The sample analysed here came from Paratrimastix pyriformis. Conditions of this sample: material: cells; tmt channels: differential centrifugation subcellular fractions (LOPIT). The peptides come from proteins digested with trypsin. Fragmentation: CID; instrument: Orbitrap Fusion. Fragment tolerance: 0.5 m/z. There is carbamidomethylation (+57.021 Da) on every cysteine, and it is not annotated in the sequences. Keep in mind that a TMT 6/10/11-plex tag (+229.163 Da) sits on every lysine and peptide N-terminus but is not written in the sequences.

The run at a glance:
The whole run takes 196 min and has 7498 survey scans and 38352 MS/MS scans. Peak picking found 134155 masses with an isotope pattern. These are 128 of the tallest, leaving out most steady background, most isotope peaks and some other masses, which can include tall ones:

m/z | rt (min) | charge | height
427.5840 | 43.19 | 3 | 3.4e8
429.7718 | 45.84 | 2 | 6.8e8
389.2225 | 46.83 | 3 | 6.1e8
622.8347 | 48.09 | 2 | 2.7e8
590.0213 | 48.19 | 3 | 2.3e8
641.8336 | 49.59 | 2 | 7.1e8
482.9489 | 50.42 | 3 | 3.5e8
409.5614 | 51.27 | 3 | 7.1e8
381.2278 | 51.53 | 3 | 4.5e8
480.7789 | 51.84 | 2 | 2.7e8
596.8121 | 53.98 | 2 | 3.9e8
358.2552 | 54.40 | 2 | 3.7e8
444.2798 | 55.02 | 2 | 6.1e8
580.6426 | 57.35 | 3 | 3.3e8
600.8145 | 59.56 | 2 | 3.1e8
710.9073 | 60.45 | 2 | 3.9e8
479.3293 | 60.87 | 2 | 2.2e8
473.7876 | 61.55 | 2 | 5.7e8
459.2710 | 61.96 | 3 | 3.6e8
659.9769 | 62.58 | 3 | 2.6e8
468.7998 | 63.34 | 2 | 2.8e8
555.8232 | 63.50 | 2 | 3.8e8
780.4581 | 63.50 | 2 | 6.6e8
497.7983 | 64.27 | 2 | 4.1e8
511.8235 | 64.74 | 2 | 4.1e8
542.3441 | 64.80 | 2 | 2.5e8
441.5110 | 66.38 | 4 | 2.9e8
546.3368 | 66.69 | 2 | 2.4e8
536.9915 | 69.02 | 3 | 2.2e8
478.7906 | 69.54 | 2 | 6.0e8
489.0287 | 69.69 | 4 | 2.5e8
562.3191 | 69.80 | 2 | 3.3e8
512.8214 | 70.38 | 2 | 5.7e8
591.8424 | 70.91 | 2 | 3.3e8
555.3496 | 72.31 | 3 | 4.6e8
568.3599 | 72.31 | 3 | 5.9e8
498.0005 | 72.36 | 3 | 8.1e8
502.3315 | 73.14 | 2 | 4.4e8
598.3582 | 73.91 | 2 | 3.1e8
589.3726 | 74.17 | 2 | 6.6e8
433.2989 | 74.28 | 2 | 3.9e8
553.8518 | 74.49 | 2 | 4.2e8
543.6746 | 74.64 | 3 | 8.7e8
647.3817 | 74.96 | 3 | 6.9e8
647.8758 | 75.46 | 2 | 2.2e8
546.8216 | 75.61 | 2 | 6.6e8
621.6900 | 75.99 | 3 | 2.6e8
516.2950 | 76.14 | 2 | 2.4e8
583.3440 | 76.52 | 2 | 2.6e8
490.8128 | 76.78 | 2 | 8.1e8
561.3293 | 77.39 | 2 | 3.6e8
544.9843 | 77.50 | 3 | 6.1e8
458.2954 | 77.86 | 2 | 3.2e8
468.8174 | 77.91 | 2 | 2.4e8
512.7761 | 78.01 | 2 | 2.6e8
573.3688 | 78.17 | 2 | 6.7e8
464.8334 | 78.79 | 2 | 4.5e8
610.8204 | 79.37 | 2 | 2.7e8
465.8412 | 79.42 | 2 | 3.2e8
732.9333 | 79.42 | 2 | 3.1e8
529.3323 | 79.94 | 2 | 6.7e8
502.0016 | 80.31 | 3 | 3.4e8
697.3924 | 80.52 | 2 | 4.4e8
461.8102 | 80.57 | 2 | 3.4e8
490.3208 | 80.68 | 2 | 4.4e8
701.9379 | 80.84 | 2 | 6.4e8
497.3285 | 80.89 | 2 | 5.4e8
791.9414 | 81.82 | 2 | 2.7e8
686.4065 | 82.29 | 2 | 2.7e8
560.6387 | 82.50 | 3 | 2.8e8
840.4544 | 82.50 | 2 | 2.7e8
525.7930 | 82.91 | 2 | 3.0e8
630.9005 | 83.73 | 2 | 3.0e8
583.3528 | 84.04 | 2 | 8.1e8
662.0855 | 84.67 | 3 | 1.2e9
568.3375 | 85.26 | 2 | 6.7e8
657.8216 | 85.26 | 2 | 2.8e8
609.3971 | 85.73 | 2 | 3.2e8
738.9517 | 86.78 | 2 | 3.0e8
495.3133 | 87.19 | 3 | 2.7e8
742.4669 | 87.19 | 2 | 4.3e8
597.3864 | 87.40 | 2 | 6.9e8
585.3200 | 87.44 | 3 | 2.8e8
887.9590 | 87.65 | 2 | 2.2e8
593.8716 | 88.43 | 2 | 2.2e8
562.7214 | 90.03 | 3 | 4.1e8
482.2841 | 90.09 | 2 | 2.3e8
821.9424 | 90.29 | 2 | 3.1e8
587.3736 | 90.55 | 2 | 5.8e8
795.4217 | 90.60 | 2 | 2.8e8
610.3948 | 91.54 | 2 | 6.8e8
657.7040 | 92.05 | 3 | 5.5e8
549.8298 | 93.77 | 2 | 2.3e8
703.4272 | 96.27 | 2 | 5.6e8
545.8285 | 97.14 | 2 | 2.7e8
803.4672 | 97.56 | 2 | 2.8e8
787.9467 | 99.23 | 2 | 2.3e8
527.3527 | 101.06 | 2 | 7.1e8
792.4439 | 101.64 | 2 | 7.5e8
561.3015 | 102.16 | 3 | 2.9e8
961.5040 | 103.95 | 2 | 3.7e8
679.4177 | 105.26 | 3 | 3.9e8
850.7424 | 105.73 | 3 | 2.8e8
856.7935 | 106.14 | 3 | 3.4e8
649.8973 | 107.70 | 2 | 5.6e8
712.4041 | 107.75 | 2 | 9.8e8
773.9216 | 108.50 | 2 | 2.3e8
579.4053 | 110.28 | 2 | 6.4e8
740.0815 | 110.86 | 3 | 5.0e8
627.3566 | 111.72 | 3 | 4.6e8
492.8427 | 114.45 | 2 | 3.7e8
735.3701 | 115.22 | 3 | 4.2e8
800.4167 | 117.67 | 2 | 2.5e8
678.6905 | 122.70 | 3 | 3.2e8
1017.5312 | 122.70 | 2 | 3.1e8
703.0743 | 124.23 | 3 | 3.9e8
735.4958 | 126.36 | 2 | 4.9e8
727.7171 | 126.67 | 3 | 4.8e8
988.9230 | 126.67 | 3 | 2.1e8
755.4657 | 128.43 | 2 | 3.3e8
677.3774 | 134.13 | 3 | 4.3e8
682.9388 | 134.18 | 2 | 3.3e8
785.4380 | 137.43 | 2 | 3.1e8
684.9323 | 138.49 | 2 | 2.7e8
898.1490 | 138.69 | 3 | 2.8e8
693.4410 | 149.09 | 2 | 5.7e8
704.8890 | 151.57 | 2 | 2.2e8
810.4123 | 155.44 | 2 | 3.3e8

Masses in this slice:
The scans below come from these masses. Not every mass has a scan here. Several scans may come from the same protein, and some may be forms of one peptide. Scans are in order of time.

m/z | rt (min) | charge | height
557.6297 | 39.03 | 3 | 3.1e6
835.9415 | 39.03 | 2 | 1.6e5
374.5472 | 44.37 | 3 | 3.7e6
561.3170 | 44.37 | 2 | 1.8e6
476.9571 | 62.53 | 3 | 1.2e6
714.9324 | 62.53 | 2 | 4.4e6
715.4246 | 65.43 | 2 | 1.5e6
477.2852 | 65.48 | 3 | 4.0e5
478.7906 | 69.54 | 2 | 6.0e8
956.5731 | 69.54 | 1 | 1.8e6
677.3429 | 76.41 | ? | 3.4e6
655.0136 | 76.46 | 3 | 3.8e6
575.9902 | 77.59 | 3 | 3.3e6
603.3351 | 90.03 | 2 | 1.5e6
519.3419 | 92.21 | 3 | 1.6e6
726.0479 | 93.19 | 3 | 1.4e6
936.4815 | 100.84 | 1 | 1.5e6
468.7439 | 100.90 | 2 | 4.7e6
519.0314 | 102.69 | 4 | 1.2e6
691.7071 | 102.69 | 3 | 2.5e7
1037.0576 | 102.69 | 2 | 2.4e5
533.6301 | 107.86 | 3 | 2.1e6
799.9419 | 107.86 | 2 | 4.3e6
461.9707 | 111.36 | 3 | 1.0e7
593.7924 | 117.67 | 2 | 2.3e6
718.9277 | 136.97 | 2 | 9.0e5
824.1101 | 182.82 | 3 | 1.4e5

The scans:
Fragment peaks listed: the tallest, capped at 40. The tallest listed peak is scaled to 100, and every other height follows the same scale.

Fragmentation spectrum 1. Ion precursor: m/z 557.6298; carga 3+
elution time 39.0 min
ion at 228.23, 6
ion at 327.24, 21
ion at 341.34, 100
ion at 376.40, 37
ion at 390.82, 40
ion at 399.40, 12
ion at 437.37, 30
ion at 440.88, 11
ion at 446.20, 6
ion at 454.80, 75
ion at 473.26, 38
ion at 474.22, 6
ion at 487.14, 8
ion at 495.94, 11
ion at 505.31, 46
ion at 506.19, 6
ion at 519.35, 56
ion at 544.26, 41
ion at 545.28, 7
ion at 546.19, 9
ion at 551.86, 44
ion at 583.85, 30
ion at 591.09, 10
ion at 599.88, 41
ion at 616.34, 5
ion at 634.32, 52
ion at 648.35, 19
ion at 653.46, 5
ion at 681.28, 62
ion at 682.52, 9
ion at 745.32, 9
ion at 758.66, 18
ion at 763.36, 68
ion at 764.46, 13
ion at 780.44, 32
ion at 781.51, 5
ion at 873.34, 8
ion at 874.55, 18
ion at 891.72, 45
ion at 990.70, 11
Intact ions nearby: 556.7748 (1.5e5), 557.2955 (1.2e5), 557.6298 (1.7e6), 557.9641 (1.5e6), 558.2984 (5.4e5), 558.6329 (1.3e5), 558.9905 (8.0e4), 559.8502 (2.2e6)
Best match: NEAHVQEEEK (prob. 99%)
Source protein: U1 small nuclear ribonucleoprotein 70 kDa (PAPYR_979, A0ABQ8UT90)
Interpreted peaks: b4++ at 341.34, y1 at 376.40, b5++ at 390.82, b6++ at 454.80, b2 at 473.26, b2 13C at 474.22, y6++ at 495.94, y2 at 505.31, y2 13C at 506.19, b7++ at 519.35, b3 at 544.26, b3 13C at 545.28, precursor-H2O+++ at 551.86, b8++ at 583.85, y8++ at 599.88, y3-H2O at 616.34, y3 at 634.32, b9++ at 648.35, a4 at 653.46, b4 at 681.28, y4-H2O at 745.32, y4 at 763.36, y4 13C at 764.46, b5 at 780.44, b5 13C at 781.51

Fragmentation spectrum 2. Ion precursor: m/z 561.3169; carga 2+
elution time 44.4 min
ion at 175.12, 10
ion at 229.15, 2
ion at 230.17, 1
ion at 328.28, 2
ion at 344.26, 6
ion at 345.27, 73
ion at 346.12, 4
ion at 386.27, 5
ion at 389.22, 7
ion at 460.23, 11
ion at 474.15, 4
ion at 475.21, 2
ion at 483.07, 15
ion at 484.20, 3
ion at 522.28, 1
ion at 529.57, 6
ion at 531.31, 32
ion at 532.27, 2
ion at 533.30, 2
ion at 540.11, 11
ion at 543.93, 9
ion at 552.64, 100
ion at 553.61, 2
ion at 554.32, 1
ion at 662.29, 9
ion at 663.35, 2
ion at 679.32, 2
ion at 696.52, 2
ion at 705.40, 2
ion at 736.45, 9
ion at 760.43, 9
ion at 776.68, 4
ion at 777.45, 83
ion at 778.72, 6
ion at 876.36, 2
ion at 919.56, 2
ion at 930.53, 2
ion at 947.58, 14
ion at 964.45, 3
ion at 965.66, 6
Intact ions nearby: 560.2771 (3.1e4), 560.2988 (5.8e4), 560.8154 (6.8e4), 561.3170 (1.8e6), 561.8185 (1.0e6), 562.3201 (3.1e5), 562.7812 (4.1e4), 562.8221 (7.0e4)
Best match: RFEDVAR (prob. 99%)
Source protein: Peptidyl-prolyl cis-trans isomerase (PAPYR_93, A0ABQ8V1C1)
Interpreted peaks: y1 at 175.12, y3-NH3 at 328.28, y3 at 345.27, b1 at 386.27, b4++ at 389.22, y4 at 460.23, precursor-H2O++ at 552.64, b3 at 662.29, b3 13C at 663.35, y6 at 736.45, b4-NH3 at 760.43, b4 at 777.45, b6-NH3 at 930.53, b6 at 947.58

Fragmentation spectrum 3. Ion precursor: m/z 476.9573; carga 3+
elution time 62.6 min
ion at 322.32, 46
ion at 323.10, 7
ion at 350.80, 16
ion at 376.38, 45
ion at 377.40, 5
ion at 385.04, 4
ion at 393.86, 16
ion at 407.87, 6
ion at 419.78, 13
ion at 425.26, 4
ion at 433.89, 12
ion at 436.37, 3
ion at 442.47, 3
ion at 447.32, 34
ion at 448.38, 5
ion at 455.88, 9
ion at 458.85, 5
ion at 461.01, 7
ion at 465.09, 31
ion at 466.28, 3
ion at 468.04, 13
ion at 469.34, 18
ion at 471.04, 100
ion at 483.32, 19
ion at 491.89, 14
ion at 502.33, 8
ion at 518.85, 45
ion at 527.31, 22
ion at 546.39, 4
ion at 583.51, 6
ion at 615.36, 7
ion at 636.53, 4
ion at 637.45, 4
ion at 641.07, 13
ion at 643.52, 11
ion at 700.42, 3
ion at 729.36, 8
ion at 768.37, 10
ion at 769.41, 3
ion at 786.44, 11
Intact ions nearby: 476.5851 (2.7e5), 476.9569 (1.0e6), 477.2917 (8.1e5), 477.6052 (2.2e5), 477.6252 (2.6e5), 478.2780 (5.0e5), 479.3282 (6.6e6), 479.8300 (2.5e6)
Best match: GSQINGPVAK (prob. 99%)
Source protein: 60S ribosomal protein L23 (PAPYR_3987, A0ABQ8UN69)
Interpreted peaks: y4++ at 322.32, y5++ at 350.80, y1 at 376.38, y1 13C at 377.40, b6++ at 393.86, y6++ at 407.87, y2 at 447.32, y2 13C at 448.38, precursor-H2O+++ at 471.04, b8++ at 491.89, b3 at 502.33, b9++ at 527.31, y3 at 546.39, b4 at 615.36, y4 at 643.52, y5 at 700.42, b5 at 729.36, b6 at 786.44

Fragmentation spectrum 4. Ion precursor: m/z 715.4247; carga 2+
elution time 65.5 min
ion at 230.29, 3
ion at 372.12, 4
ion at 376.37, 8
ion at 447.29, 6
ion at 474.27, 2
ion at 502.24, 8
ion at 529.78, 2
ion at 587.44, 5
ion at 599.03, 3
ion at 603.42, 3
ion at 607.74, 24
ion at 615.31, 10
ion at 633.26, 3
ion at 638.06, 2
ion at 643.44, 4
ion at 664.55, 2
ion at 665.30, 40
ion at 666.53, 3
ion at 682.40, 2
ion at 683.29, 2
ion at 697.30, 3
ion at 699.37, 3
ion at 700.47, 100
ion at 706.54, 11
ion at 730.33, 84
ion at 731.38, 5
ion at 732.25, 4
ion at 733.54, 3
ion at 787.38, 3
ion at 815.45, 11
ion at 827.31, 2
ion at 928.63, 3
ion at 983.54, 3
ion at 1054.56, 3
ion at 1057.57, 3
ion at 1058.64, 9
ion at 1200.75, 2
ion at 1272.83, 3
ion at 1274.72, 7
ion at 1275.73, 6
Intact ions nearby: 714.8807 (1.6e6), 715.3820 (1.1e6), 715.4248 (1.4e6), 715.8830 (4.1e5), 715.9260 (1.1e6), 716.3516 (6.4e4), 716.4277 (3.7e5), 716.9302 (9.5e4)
Compared with scan 3, this peptide measures about 0.98 Da heavier. Shared peaks include scan 3's b3, b4, y1, y2, y4 and y5.
Best match: GSQIN(deam)GPVAK (prob. 99%)
Source protein: 60S ribosomal protein L23 (PAPYR_3987, A0ABQ8UN69)
Interpreted peaks: y1 at 376.37, y2 at 447.29, a3 at 474.27, b3 at 502.24, a4 at 587.44, b4 at 615.31, y4 at 643.44, y5-H2O at 682.40, y5 at 700.47, precursor-H2O++ at 706.54, b5 at 730.33, b5 13C at 731.38, b6 at 787.38, y6 at 815.45, y7 at 928.63, b8 at 983.54, b9 at 1054.56

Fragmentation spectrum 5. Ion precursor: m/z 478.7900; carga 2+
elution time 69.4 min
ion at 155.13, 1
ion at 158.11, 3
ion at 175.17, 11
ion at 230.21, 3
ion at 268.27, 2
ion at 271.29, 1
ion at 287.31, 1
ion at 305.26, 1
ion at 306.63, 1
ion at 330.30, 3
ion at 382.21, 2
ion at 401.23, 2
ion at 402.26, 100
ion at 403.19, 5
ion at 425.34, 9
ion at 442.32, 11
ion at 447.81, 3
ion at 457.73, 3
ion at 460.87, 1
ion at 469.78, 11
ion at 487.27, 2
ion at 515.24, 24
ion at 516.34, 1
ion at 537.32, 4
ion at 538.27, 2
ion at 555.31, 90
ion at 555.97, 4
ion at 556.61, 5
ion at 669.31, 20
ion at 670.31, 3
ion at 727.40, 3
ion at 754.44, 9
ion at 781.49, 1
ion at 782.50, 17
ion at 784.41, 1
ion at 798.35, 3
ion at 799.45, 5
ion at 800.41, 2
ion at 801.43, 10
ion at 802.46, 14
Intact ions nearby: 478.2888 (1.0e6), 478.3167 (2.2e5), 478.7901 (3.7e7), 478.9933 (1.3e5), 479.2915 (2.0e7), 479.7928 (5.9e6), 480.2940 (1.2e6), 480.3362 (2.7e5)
Best match: GDIPGIR (prob. 98%)
Source protein: 40S ribosomal protein S23 (PAPYR_5331, A0ABQ8UK59)
Interpreted peaks: y1-NH3 at 158.11, y1 at 175.17, b2 at 402.26, b2 13C at 403.19, y4-NH3 at 425.34, y4 at 442.32, precursor-H2O++ at 469.78, b3 at 515.24, b3 13C at 516.34, y5-H2O at 537.32, y5 at 555.31, b5 at 669.31, a6 at 754.44, b6 at 782.50

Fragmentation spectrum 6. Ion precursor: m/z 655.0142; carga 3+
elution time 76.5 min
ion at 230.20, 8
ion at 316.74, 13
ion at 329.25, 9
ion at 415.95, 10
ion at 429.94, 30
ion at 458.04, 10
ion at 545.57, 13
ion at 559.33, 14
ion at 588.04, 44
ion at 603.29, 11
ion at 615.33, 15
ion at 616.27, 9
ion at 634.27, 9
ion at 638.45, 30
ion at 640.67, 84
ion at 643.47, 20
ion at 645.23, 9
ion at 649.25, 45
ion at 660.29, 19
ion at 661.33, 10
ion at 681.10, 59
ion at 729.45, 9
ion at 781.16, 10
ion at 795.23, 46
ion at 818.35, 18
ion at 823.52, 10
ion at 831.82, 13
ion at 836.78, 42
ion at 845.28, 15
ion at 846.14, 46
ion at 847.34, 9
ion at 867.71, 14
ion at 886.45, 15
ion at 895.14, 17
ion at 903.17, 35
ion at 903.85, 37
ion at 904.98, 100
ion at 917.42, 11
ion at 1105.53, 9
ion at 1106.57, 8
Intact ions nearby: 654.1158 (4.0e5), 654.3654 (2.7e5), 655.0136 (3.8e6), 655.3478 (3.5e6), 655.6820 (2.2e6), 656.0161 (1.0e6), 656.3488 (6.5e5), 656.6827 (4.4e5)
Best match: unassigned

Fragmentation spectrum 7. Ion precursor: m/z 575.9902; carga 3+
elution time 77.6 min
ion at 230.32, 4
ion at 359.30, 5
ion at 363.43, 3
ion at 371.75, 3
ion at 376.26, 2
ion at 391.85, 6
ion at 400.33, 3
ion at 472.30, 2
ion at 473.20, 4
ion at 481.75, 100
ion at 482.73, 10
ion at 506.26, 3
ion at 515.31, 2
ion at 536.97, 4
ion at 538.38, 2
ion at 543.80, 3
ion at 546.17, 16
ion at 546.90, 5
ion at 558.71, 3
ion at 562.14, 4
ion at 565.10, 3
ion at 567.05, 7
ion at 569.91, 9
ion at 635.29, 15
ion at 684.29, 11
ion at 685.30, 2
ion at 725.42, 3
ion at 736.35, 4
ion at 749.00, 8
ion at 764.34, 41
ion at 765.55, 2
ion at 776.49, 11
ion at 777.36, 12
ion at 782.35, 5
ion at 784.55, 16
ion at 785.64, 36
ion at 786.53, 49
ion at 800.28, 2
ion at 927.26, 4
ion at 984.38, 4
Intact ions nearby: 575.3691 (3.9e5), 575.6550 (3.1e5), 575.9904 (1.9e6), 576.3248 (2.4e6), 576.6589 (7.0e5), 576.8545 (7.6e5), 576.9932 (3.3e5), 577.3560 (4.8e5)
Best match: EFEEYGPIKR (prob. 99%)
Source protein: U1 small nuclear ribonucleoprotein 70 kDa (PAPYR_979, A0ABQ8UT90)
Interpreted peaks: b1 at 359.30, y4++ at 371.75, y5++ at 400.33, y6++ at 481.75, b2 at 506.26, y2-NH3 at 515.31, y7++ at 546.17, precursor-H2O+++ at 569.91, b3 at 635.29, y9++ at 684.29, y4-NH3 at 725.42, a4 at 736.35, b4 at 764.34, b9++ at 776.49, b5 at 927.26, b6 at 984.38

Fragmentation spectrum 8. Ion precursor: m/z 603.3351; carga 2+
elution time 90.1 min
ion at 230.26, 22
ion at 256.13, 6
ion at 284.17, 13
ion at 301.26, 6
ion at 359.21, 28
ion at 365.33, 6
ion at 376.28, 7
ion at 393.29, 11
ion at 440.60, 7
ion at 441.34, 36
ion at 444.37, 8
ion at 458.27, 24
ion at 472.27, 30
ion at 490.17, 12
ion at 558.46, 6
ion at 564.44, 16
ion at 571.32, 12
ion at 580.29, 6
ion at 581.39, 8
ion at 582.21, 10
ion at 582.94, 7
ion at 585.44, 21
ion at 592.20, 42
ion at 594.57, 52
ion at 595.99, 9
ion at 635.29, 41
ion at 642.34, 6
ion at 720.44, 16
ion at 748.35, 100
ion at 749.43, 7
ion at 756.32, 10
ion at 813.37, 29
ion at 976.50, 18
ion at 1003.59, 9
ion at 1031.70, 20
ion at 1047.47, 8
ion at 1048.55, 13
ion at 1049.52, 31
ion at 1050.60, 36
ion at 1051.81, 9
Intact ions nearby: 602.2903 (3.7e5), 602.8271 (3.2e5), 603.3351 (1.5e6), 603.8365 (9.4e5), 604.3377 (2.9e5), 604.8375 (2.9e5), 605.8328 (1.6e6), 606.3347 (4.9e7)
Best match: YGNALPWR (prob. 99%)
Source protein: Serine/threonine-protein phosphatase (PAPYR_5703, A0ABQ8UMD8)
Interpreted peaks: a1 at 365.33, b1 at 393.29, y3 at 458.27, b3 at 564.44, y4 at 571.32, precursor-H2O++ at 594.57, b4 at 635.29, y5 at 642.34, a5 at 720.44, b5 at 748.35, b5 13C at 749.43, y6 at 756.32, y7 at 813.37, a7 at 1003.59, b7 at 1031.70

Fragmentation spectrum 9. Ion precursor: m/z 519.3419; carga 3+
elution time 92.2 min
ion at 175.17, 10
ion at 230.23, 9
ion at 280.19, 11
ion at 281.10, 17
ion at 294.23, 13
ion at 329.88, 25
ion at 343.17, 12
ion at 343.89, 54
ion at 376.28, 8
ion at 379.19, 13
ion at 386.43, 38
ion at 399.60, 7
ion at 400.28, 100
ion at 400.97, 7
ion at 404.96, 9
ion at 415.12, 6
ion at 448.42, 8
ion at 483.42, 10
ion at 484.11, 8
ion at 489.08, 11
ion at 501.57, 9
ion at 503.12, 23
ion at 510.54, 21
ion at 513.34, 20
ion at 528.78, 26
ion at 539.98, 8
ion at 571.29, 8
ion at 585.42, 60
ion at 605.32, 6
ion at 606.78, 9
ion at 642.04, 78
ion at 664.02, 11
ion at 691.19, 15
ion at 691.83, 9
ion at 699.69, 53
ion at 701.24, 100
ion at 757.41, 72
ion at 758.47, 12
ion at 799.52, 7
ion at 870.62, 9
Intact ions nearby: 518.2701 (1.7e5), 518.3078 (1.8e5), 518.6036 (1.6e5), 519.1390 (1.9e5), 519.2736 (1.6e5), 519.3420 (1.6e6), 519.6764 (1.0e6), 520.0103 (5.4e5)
Best match: KVLPCIIVR (prob. 99%)
Source protein: 60S ribosomal protein L23 (PAPYR_3987, A0ABQ8UN69)
Interpreted peaks: y1 at 175.17, b1++ at 294.23, b2++ at 343.89, y6++ at 379.19, b3++ at 400.28, precursor-H2O+++ at 513.34, b5++ at 528.78, b6++ at 585.42, b7++ at 642.04, b8++ at 691.83, y6 at 757.41, y6 13C at 758.47, b3 at 799.52, y7 at 870.62

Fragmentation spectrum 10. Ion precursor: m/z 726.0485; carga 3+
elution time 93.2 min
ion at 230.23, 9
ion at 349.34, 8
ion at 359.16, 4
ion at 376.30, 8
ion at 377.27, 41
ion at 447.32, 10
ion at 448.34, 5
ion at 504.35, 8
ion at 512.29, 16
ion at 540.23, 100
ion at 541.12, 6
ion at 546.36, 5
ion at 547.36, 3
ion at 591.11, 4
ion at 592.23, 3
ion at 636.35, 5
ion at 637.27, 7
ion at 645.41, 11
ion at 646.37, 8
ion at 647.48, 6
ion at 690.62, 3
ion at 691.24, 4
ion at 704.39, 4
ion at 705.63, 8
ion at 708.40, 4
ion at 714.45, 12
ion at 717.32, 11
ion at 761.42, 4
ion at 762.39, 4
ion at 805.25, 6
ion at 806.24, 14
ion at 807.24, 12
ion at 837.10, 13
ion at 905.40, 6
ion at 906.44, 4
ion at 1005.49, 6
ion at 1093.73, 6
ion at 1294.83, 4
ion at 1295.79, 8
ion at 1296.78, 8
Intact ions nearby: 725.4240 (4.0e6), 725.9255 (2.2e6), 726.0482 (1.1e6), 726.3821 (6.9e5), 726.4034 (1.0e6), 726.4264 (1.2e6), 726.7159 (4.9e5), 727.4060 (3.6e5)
Best match: GLPVGACINCADNTGAK (prob. 85%)
Source protein: 60S ribosomal protein L23 (PAPYR_3987, A0ABQ8UN69)
Interpreted peaks: y1 at 376.30, y2 at 447.32, y3 at 504.35, y12++ at 762.39, b14++ at 837.10, y7 at 905.40, y7 13C at 906.44

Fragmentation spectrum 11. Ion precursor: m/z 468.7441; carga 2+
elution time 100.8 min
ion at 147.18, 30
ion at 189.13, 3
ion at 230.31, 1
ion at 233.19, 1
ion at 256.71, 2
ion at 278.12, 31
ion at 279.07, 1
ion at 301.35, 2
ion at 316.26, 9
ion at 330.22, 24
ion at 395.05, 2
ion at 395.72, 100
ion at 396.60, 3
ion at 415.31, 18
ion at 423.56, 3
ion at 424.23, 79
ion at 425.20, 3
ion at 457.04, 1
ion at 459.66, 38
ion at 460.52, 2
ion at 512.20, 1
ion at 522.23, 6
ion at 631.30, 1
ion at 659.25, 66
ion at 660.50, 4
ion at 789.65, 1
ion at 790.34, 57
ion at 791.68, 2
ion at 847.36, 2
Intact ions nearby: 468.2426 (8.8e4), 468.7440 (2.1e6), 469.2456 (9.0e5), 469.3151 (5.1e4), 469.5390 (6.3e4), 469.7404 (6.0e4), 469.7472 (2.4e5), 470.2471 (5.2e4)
Best match: ANPFMGA (prob. 99%)
Source protein: 40S ribosomal protein S23 (PAPYR_5331, A0ABQ8UK59)
Interpreted peaks: y2 at 147.18, y3 at 278.12, b2 at 415.31, precursor-H2O++ at 459.66, y5 at 522.23, b4 at 659.25, b5 at 790.34

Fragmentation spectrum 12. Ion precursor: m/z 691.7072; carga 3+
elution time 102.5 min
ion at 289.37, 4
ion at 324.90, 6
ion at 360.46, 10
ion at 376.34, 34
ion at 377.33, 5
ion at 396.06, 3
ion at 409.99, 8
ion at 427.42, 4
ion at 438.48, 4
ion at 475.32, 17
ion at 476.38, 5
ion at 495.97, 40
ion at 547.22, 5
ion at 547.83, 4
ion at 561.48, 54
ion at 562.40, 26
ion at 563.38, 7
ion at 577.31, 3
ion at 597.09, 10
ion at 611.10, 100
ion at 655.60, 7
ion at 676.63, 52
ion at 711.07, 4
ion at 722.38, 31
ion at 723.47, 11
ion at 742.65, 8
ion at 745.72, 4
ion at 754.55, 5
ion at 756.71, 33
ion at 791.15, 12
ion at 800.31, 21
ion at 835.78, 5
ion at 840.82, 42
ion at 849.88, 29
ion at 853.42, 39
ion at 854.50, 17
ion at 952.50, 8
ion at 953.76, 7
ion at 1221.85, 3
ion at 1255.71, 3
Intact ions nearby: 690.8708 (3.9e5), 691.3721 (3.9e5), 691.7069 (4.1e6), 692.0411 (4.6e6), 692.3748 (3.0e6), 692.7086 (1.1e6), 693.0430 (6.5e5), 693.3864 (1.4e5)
Best match: LPHAAVGDMVMCSVK (prob. 99%)
Source protein: 60S ribosomal protein L23 (PAPYR_3987, A0ABQ8UN69)
Interpreted peaks: b3++ at 289.37, b4++ at 324.90, b5++ at 360.46, y1 at 376.34, y1 13C at 377.33, b6++ at 409.99, y5++ at 427.42, b7++ at 438.48, y2 at 475.32, y2 13C at 476.38, b8++ at 495.97, b9++ at 561.48, y3 at 562.40, y3 13C at 563.38, b3 at 577.31, b10++ at 611.10, b11++ at 676.63, y4 at 722.38, y4 13C at 723.47, b12++ at 756.71, b13-H2O++ at 791.15, b13++ at 800.31, b14++ at 849.88, y5 at 853.42, y5 13C at 854.50, y6 at 952.50, y9 at 1255.71

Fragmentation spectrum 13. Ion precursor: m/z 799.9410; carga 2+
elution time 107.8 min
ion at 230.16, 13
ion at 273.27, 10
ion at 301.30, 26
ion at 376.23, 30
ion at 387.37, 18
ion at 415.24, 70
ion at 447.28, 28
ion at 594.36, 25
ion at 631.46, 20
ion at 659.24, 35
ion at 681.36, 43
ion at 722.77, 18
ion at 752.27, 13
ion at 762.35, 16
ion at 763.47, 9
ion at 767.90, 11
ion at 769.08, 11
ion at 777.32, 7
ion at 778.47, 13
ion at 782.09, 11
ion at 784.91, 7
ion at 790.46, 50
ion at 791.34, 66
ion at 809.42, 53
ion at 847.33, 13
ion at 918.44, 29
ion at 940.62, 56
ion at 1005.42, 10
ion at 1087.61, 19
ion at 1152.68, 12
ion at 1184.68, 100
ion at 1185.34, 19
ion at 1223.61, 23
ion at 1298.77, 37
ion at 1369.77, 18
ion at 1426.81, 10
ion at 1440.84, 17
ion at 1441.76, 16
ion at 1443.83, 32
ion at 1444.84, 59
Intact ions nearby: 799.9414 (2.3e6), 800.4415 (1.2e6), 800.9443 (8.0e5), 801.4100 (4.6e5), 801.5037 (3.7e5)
Compared with scan 11, the neutral mass is about 662.39 Da heavier. The peaks in common include that scan's b2, b4 and b5. Moved by the same mass: scan 11's y2 to 809.42 (y6 here), y3 to 940.62 (y7 here), y5 to 1184.68 (y9 here).
Best match: ANPFMGASFAK (prob. 99%)
Source protein: 40S ribosomal protein S23 (PAPYR_5331, A0ABQ8UK59)
Interpreted peaks: a1 at 273.27, b1 at 301.30, y1 at 376.23, a2 at 387.37, b2 at 415.24, y2 at 447.28, y3 at 594.36, a4 at 631.46, b4 at 659.24, y4 at 681.36, b5 at 790.46, precursor-H2O++ at 791.34, y6 at 809.42, b6 at 847.33, b7 at 918.44, y7 at 940.62, b8 at 1005.42, y8 at 1087.61, b9 at 1152.68, y9 at 1184.68, b10 at 1223.61, y10 at 1298.77

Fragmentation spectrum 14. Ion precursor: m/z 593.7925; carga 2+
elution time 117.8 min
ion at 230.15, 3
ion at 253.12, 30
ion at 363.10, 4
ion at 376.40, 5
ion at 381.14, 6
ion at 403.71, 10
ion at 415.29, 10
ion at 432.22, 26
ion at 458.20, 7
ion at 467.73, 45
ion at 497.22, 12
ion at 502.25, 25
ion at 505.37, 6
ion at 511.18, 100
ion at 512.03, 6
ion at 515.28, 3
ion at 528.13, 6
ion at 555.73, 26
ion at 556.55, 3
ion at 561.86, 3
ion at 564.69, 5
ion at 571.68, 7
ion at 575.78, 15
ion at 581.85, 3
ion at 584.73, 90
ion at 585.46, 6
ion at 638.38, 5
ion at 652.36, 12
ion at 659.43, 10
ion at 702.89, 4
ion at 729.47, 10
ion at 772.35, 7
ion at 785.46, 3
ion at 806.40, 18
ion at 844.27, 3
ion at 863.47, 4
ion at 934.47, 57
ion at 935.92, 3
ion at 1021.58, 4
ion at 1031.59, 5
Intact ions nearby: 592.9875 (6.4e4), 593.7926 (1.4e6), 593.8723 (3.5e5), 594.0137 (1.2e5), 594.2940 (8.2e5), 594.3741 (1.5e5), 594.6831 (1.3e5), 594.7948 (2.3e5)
Compared with scan 11, the neutral mass is about 250.10 Da heavier. Shared peaks include scan 11's b2 and b4. Moved by the same mass: scan 11's y3 to 528.13 (y5 here), y5 to 772.35 (y7 here).
Best match: ANPFM(ox)GASF (prob. 99%)
Source protein: 40S ribosomal protein S23 (PAPYR_5331, A0ABQ8UK59)
Interpreted peaks: y2 at 253.12, y4-H2O at 363.10, y4 at 381.14, b2 at 415.29, y5 at 528.13, precursor-H2O++ at 584.73, b4 at 659.43, y7 at 772.35, b5 at 806.40, b6 at 863.47, b7 at 934.47, b8 at 1021.58

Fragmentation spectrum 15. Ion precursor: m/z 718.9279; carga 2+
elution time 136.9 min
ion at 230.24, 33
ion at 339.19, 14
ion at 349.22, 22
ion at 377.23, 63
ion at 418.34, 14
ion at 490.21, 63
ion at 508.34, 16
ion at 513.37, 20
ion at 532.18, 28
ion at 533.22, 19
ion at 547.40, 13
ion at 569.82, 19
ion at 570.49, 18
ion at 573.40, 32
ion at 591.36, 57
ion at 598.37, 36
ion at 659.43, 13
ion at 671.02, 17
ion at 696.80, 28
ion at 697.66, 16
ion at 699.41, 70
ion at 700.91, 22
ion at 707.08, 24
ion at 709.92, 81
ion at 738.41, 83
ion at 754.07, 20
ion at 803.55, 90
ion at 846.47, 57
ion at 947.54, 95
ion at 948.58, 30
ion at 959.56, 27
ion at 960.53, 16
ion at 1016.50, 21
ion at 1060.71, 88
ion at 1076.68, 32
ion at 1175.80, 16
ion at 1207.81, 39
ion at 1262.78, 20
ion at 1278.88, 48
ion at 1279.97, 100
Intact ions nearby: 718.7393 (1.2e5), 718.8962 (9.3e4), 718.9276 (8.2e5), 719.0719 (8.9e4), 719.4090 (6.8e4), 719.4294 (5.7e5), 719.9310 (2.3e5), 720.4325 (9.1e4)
Best match: FLTFPLQVSR (prob. 99%)
Source protein: Membrane carrier 2 (PAPYR_3574, M4QUY4)
Interpreted peaks: a1 at 349.22, b1 at 377.23, b2 at 490.21, b3-H2O at 573.40, b3 at 591.36, y6 at 699.41, precursor-H2O++ at 709.92, b4 at 738.41, y7 at 846.47, y8 at 947.54, b6 at 948.58, y9 at 1060.71, b7 at 1076.68, b8 at 1175.80, b9 at 1262.78

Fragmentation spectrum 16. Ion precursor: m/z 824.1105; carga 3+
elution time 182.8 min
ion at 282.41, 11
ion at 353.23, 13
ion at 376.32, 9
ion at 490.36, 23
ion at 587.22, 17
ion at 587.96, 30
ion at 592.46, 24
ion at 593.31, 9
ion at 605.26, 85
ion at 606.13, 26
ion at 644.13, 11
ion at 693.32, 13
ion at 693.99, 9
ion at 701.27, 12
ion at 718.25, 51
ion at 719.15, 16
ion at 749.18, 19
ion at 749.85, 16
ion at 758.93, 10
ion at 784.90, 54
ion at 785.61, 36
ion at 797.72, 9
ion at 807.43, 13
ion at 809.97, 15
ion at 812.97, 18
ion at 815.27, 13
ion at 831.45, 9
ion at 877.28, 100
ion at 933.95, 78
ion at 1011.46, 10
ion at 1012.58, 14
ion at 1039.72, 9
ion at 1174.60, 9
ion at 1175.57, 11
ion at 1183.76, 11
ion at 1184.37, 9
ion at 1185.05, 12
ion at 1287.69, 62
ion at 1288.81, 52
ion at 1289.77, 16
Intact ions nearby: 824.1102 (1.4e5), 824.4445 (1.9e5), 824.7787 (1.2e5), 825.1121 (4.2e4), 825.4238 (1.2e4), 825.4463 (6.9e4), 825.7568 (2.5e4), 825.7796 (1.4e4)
Best match: CMEVFDYLPIAALIDNK (prob. 99%)
Source protein: Serine/threonine-protein phosphatase (PAPYR_5703, A0ABQ8UMD8)
Interpreted peaks: y1 at 376.32, y2 at 490.36, y3-H2O at 587.22, b7++ at 587.96, y9++ at 592.46, y3 at 605.26, y3 13C at 606.13, b8++ at 644.13, b9++ at 693.32, y4 at 718.25, y4 13C at 719.15, b10++ at 749.85, b11++ at 784.90, y5 at 831.45, b13++ at 877.28, b14++ at 933.95, b6 at 1011.46, b7 at 1174.60, y9 at 1183.76, b8 at 1287.69, b8 13C at 1288.81

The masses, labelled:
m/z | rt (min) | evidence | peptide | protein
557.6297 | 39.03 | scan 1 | NEAHVQEEEK | U1 small nuclear ribonucleoprotein 70 kDa (A0ABQ8UT90)
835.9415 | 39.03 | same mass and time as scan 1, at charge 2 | NEAHVQEEEK | U1 small nuclear ribonucleoprotein 70 kDa (A0ABQ8UT90)
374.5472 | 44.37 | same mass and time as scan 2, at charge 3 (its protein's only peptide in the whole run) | RFEDVAR | Peptidyl-prolyl cis-trans isomerase (A0ABQ8V1C1) (rests on one peptide)
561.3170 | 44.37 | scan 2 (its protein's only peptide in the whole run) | RFEDVAR | Peptidyl-prolyl cis-trans isomerase (A0ABQ8V1C1) (rests on one peptide)
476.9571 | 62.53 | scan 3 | GSQINGPVAK | 60S ribosomal protein L23 (A0ABQ8UN69)
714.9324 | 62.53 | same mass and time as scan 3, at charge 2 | GSQINGPVAK | 60S ribosomal protein L23 (A0ABQ8UN69)
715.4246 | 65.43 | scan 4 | GSQIN(deam)GPVAK | 60S ribosomal protein L23 (A0ABQ8UN69)
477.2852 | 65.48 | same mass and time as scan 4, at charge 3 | GSQIN(deam)GPVAK | 60S ribosomal protein L23 (A0ABQ8UN69)
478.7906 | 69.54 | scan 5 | GDIPGIR | 40S ribosomal protein S23 (A0ABQ8UK59)
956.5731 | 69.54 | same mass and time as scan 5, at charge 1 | GDIPGIR | 40S ribosomal protein S23 (A0ABQ8UK59)
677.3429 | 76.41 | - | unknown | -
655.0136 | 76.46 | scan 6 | unknown | -
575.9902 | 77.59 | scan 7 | EFEEYGPIKR | U1 small nuclear ribonucleoprotein 70 kDa (A0ABQ8UT90)
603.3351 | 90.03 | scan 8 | YGNALPWR | Serine/threonine-protein phosphatase (A0ABQ8UMD8)
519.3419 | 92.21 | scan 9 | KVLPCIIVR | 60S ribosomal protein L23 (A0ABQ8UN69)
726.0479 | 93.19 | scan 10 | GLPVGACINCADNTGAK | 60S ribosomal protein L23 (A0ABQ8UN69)
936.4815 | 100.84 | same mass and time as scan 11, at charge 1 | ANPFMGA | 40S ribosomal protein S23 (A0ABQ8UK59)
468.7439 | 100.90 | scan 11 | ANPFMGA | 40S ribosomal protein S23 (A0ABQ8UK59)
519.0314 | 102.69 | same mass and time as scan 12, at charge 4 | LPHAAVGDMVMCSVK | 60S ribosomal protein L23 (A0ABQ8UN69)
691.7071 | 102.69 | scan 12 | LPHAAVGDMVMCSVK | 60S ribosomal protein L23 (A0ABQ8UN69)
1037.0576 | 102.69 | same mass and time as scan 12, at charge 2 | LPHAAVGDMVMCSVK | 60S ribosomal protein L23 (A0ABQ8UN69)
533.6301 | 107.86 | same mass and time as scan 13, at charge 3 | ANPFMGASFAK | 40S ribosomal protein S23 (A0ABQ8UK59)
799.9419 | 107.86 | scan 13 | ANPFMGASFAK | 40S ribosomal protein S23 (A0ABQ8UK59)
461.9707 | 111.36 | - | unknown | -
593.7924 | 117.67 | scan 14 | ANPFM(ox)GASF | 40S ribosomal protein S23 (A0ABQ8UK59)
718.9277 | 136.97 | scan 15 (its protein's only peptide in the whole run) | FLTFPLQVSR | Membrane carrier 2 (M4QUY4) (rests on one peptide)
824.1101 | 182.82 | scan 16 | CMEVFDYLPIAALIDNK | Serine/threonine-protein phosphatase (A0ABQ8UMD8)

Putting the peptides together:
- Scans 1 and 7: 2 peptides of U1 small nuclear ribonucleoprotein 70 kDa (PAPYR_979, A0ABQ8UT90). These scans cover residues 76-85 and 120-129 of its 241 residues.
- Scans 3, 4, 9, 10 and 12: 4 peptides of 60S ribosomal protein L23 (PAPYR_3987, A0ABQ8UN69). These scans cover residues 401-417, 434-448, 457-465 and 496-505 of its 522 residues.
- Scans 5, 11, 13 and 14: 4 peptides of 40S ribosomal protein S23 (PAPYR_5331, A0ABQ8UK59). These scans cover residues 551-561 and 626-632 of its 656 residues.
- Scans 8 and 16: 2 peptides of Serine/threonine-protein phosphatase (PAPYR_5703, A0ABQ8UMD8). These scans cover residues 155-162 and 164-180 of its 329 residues.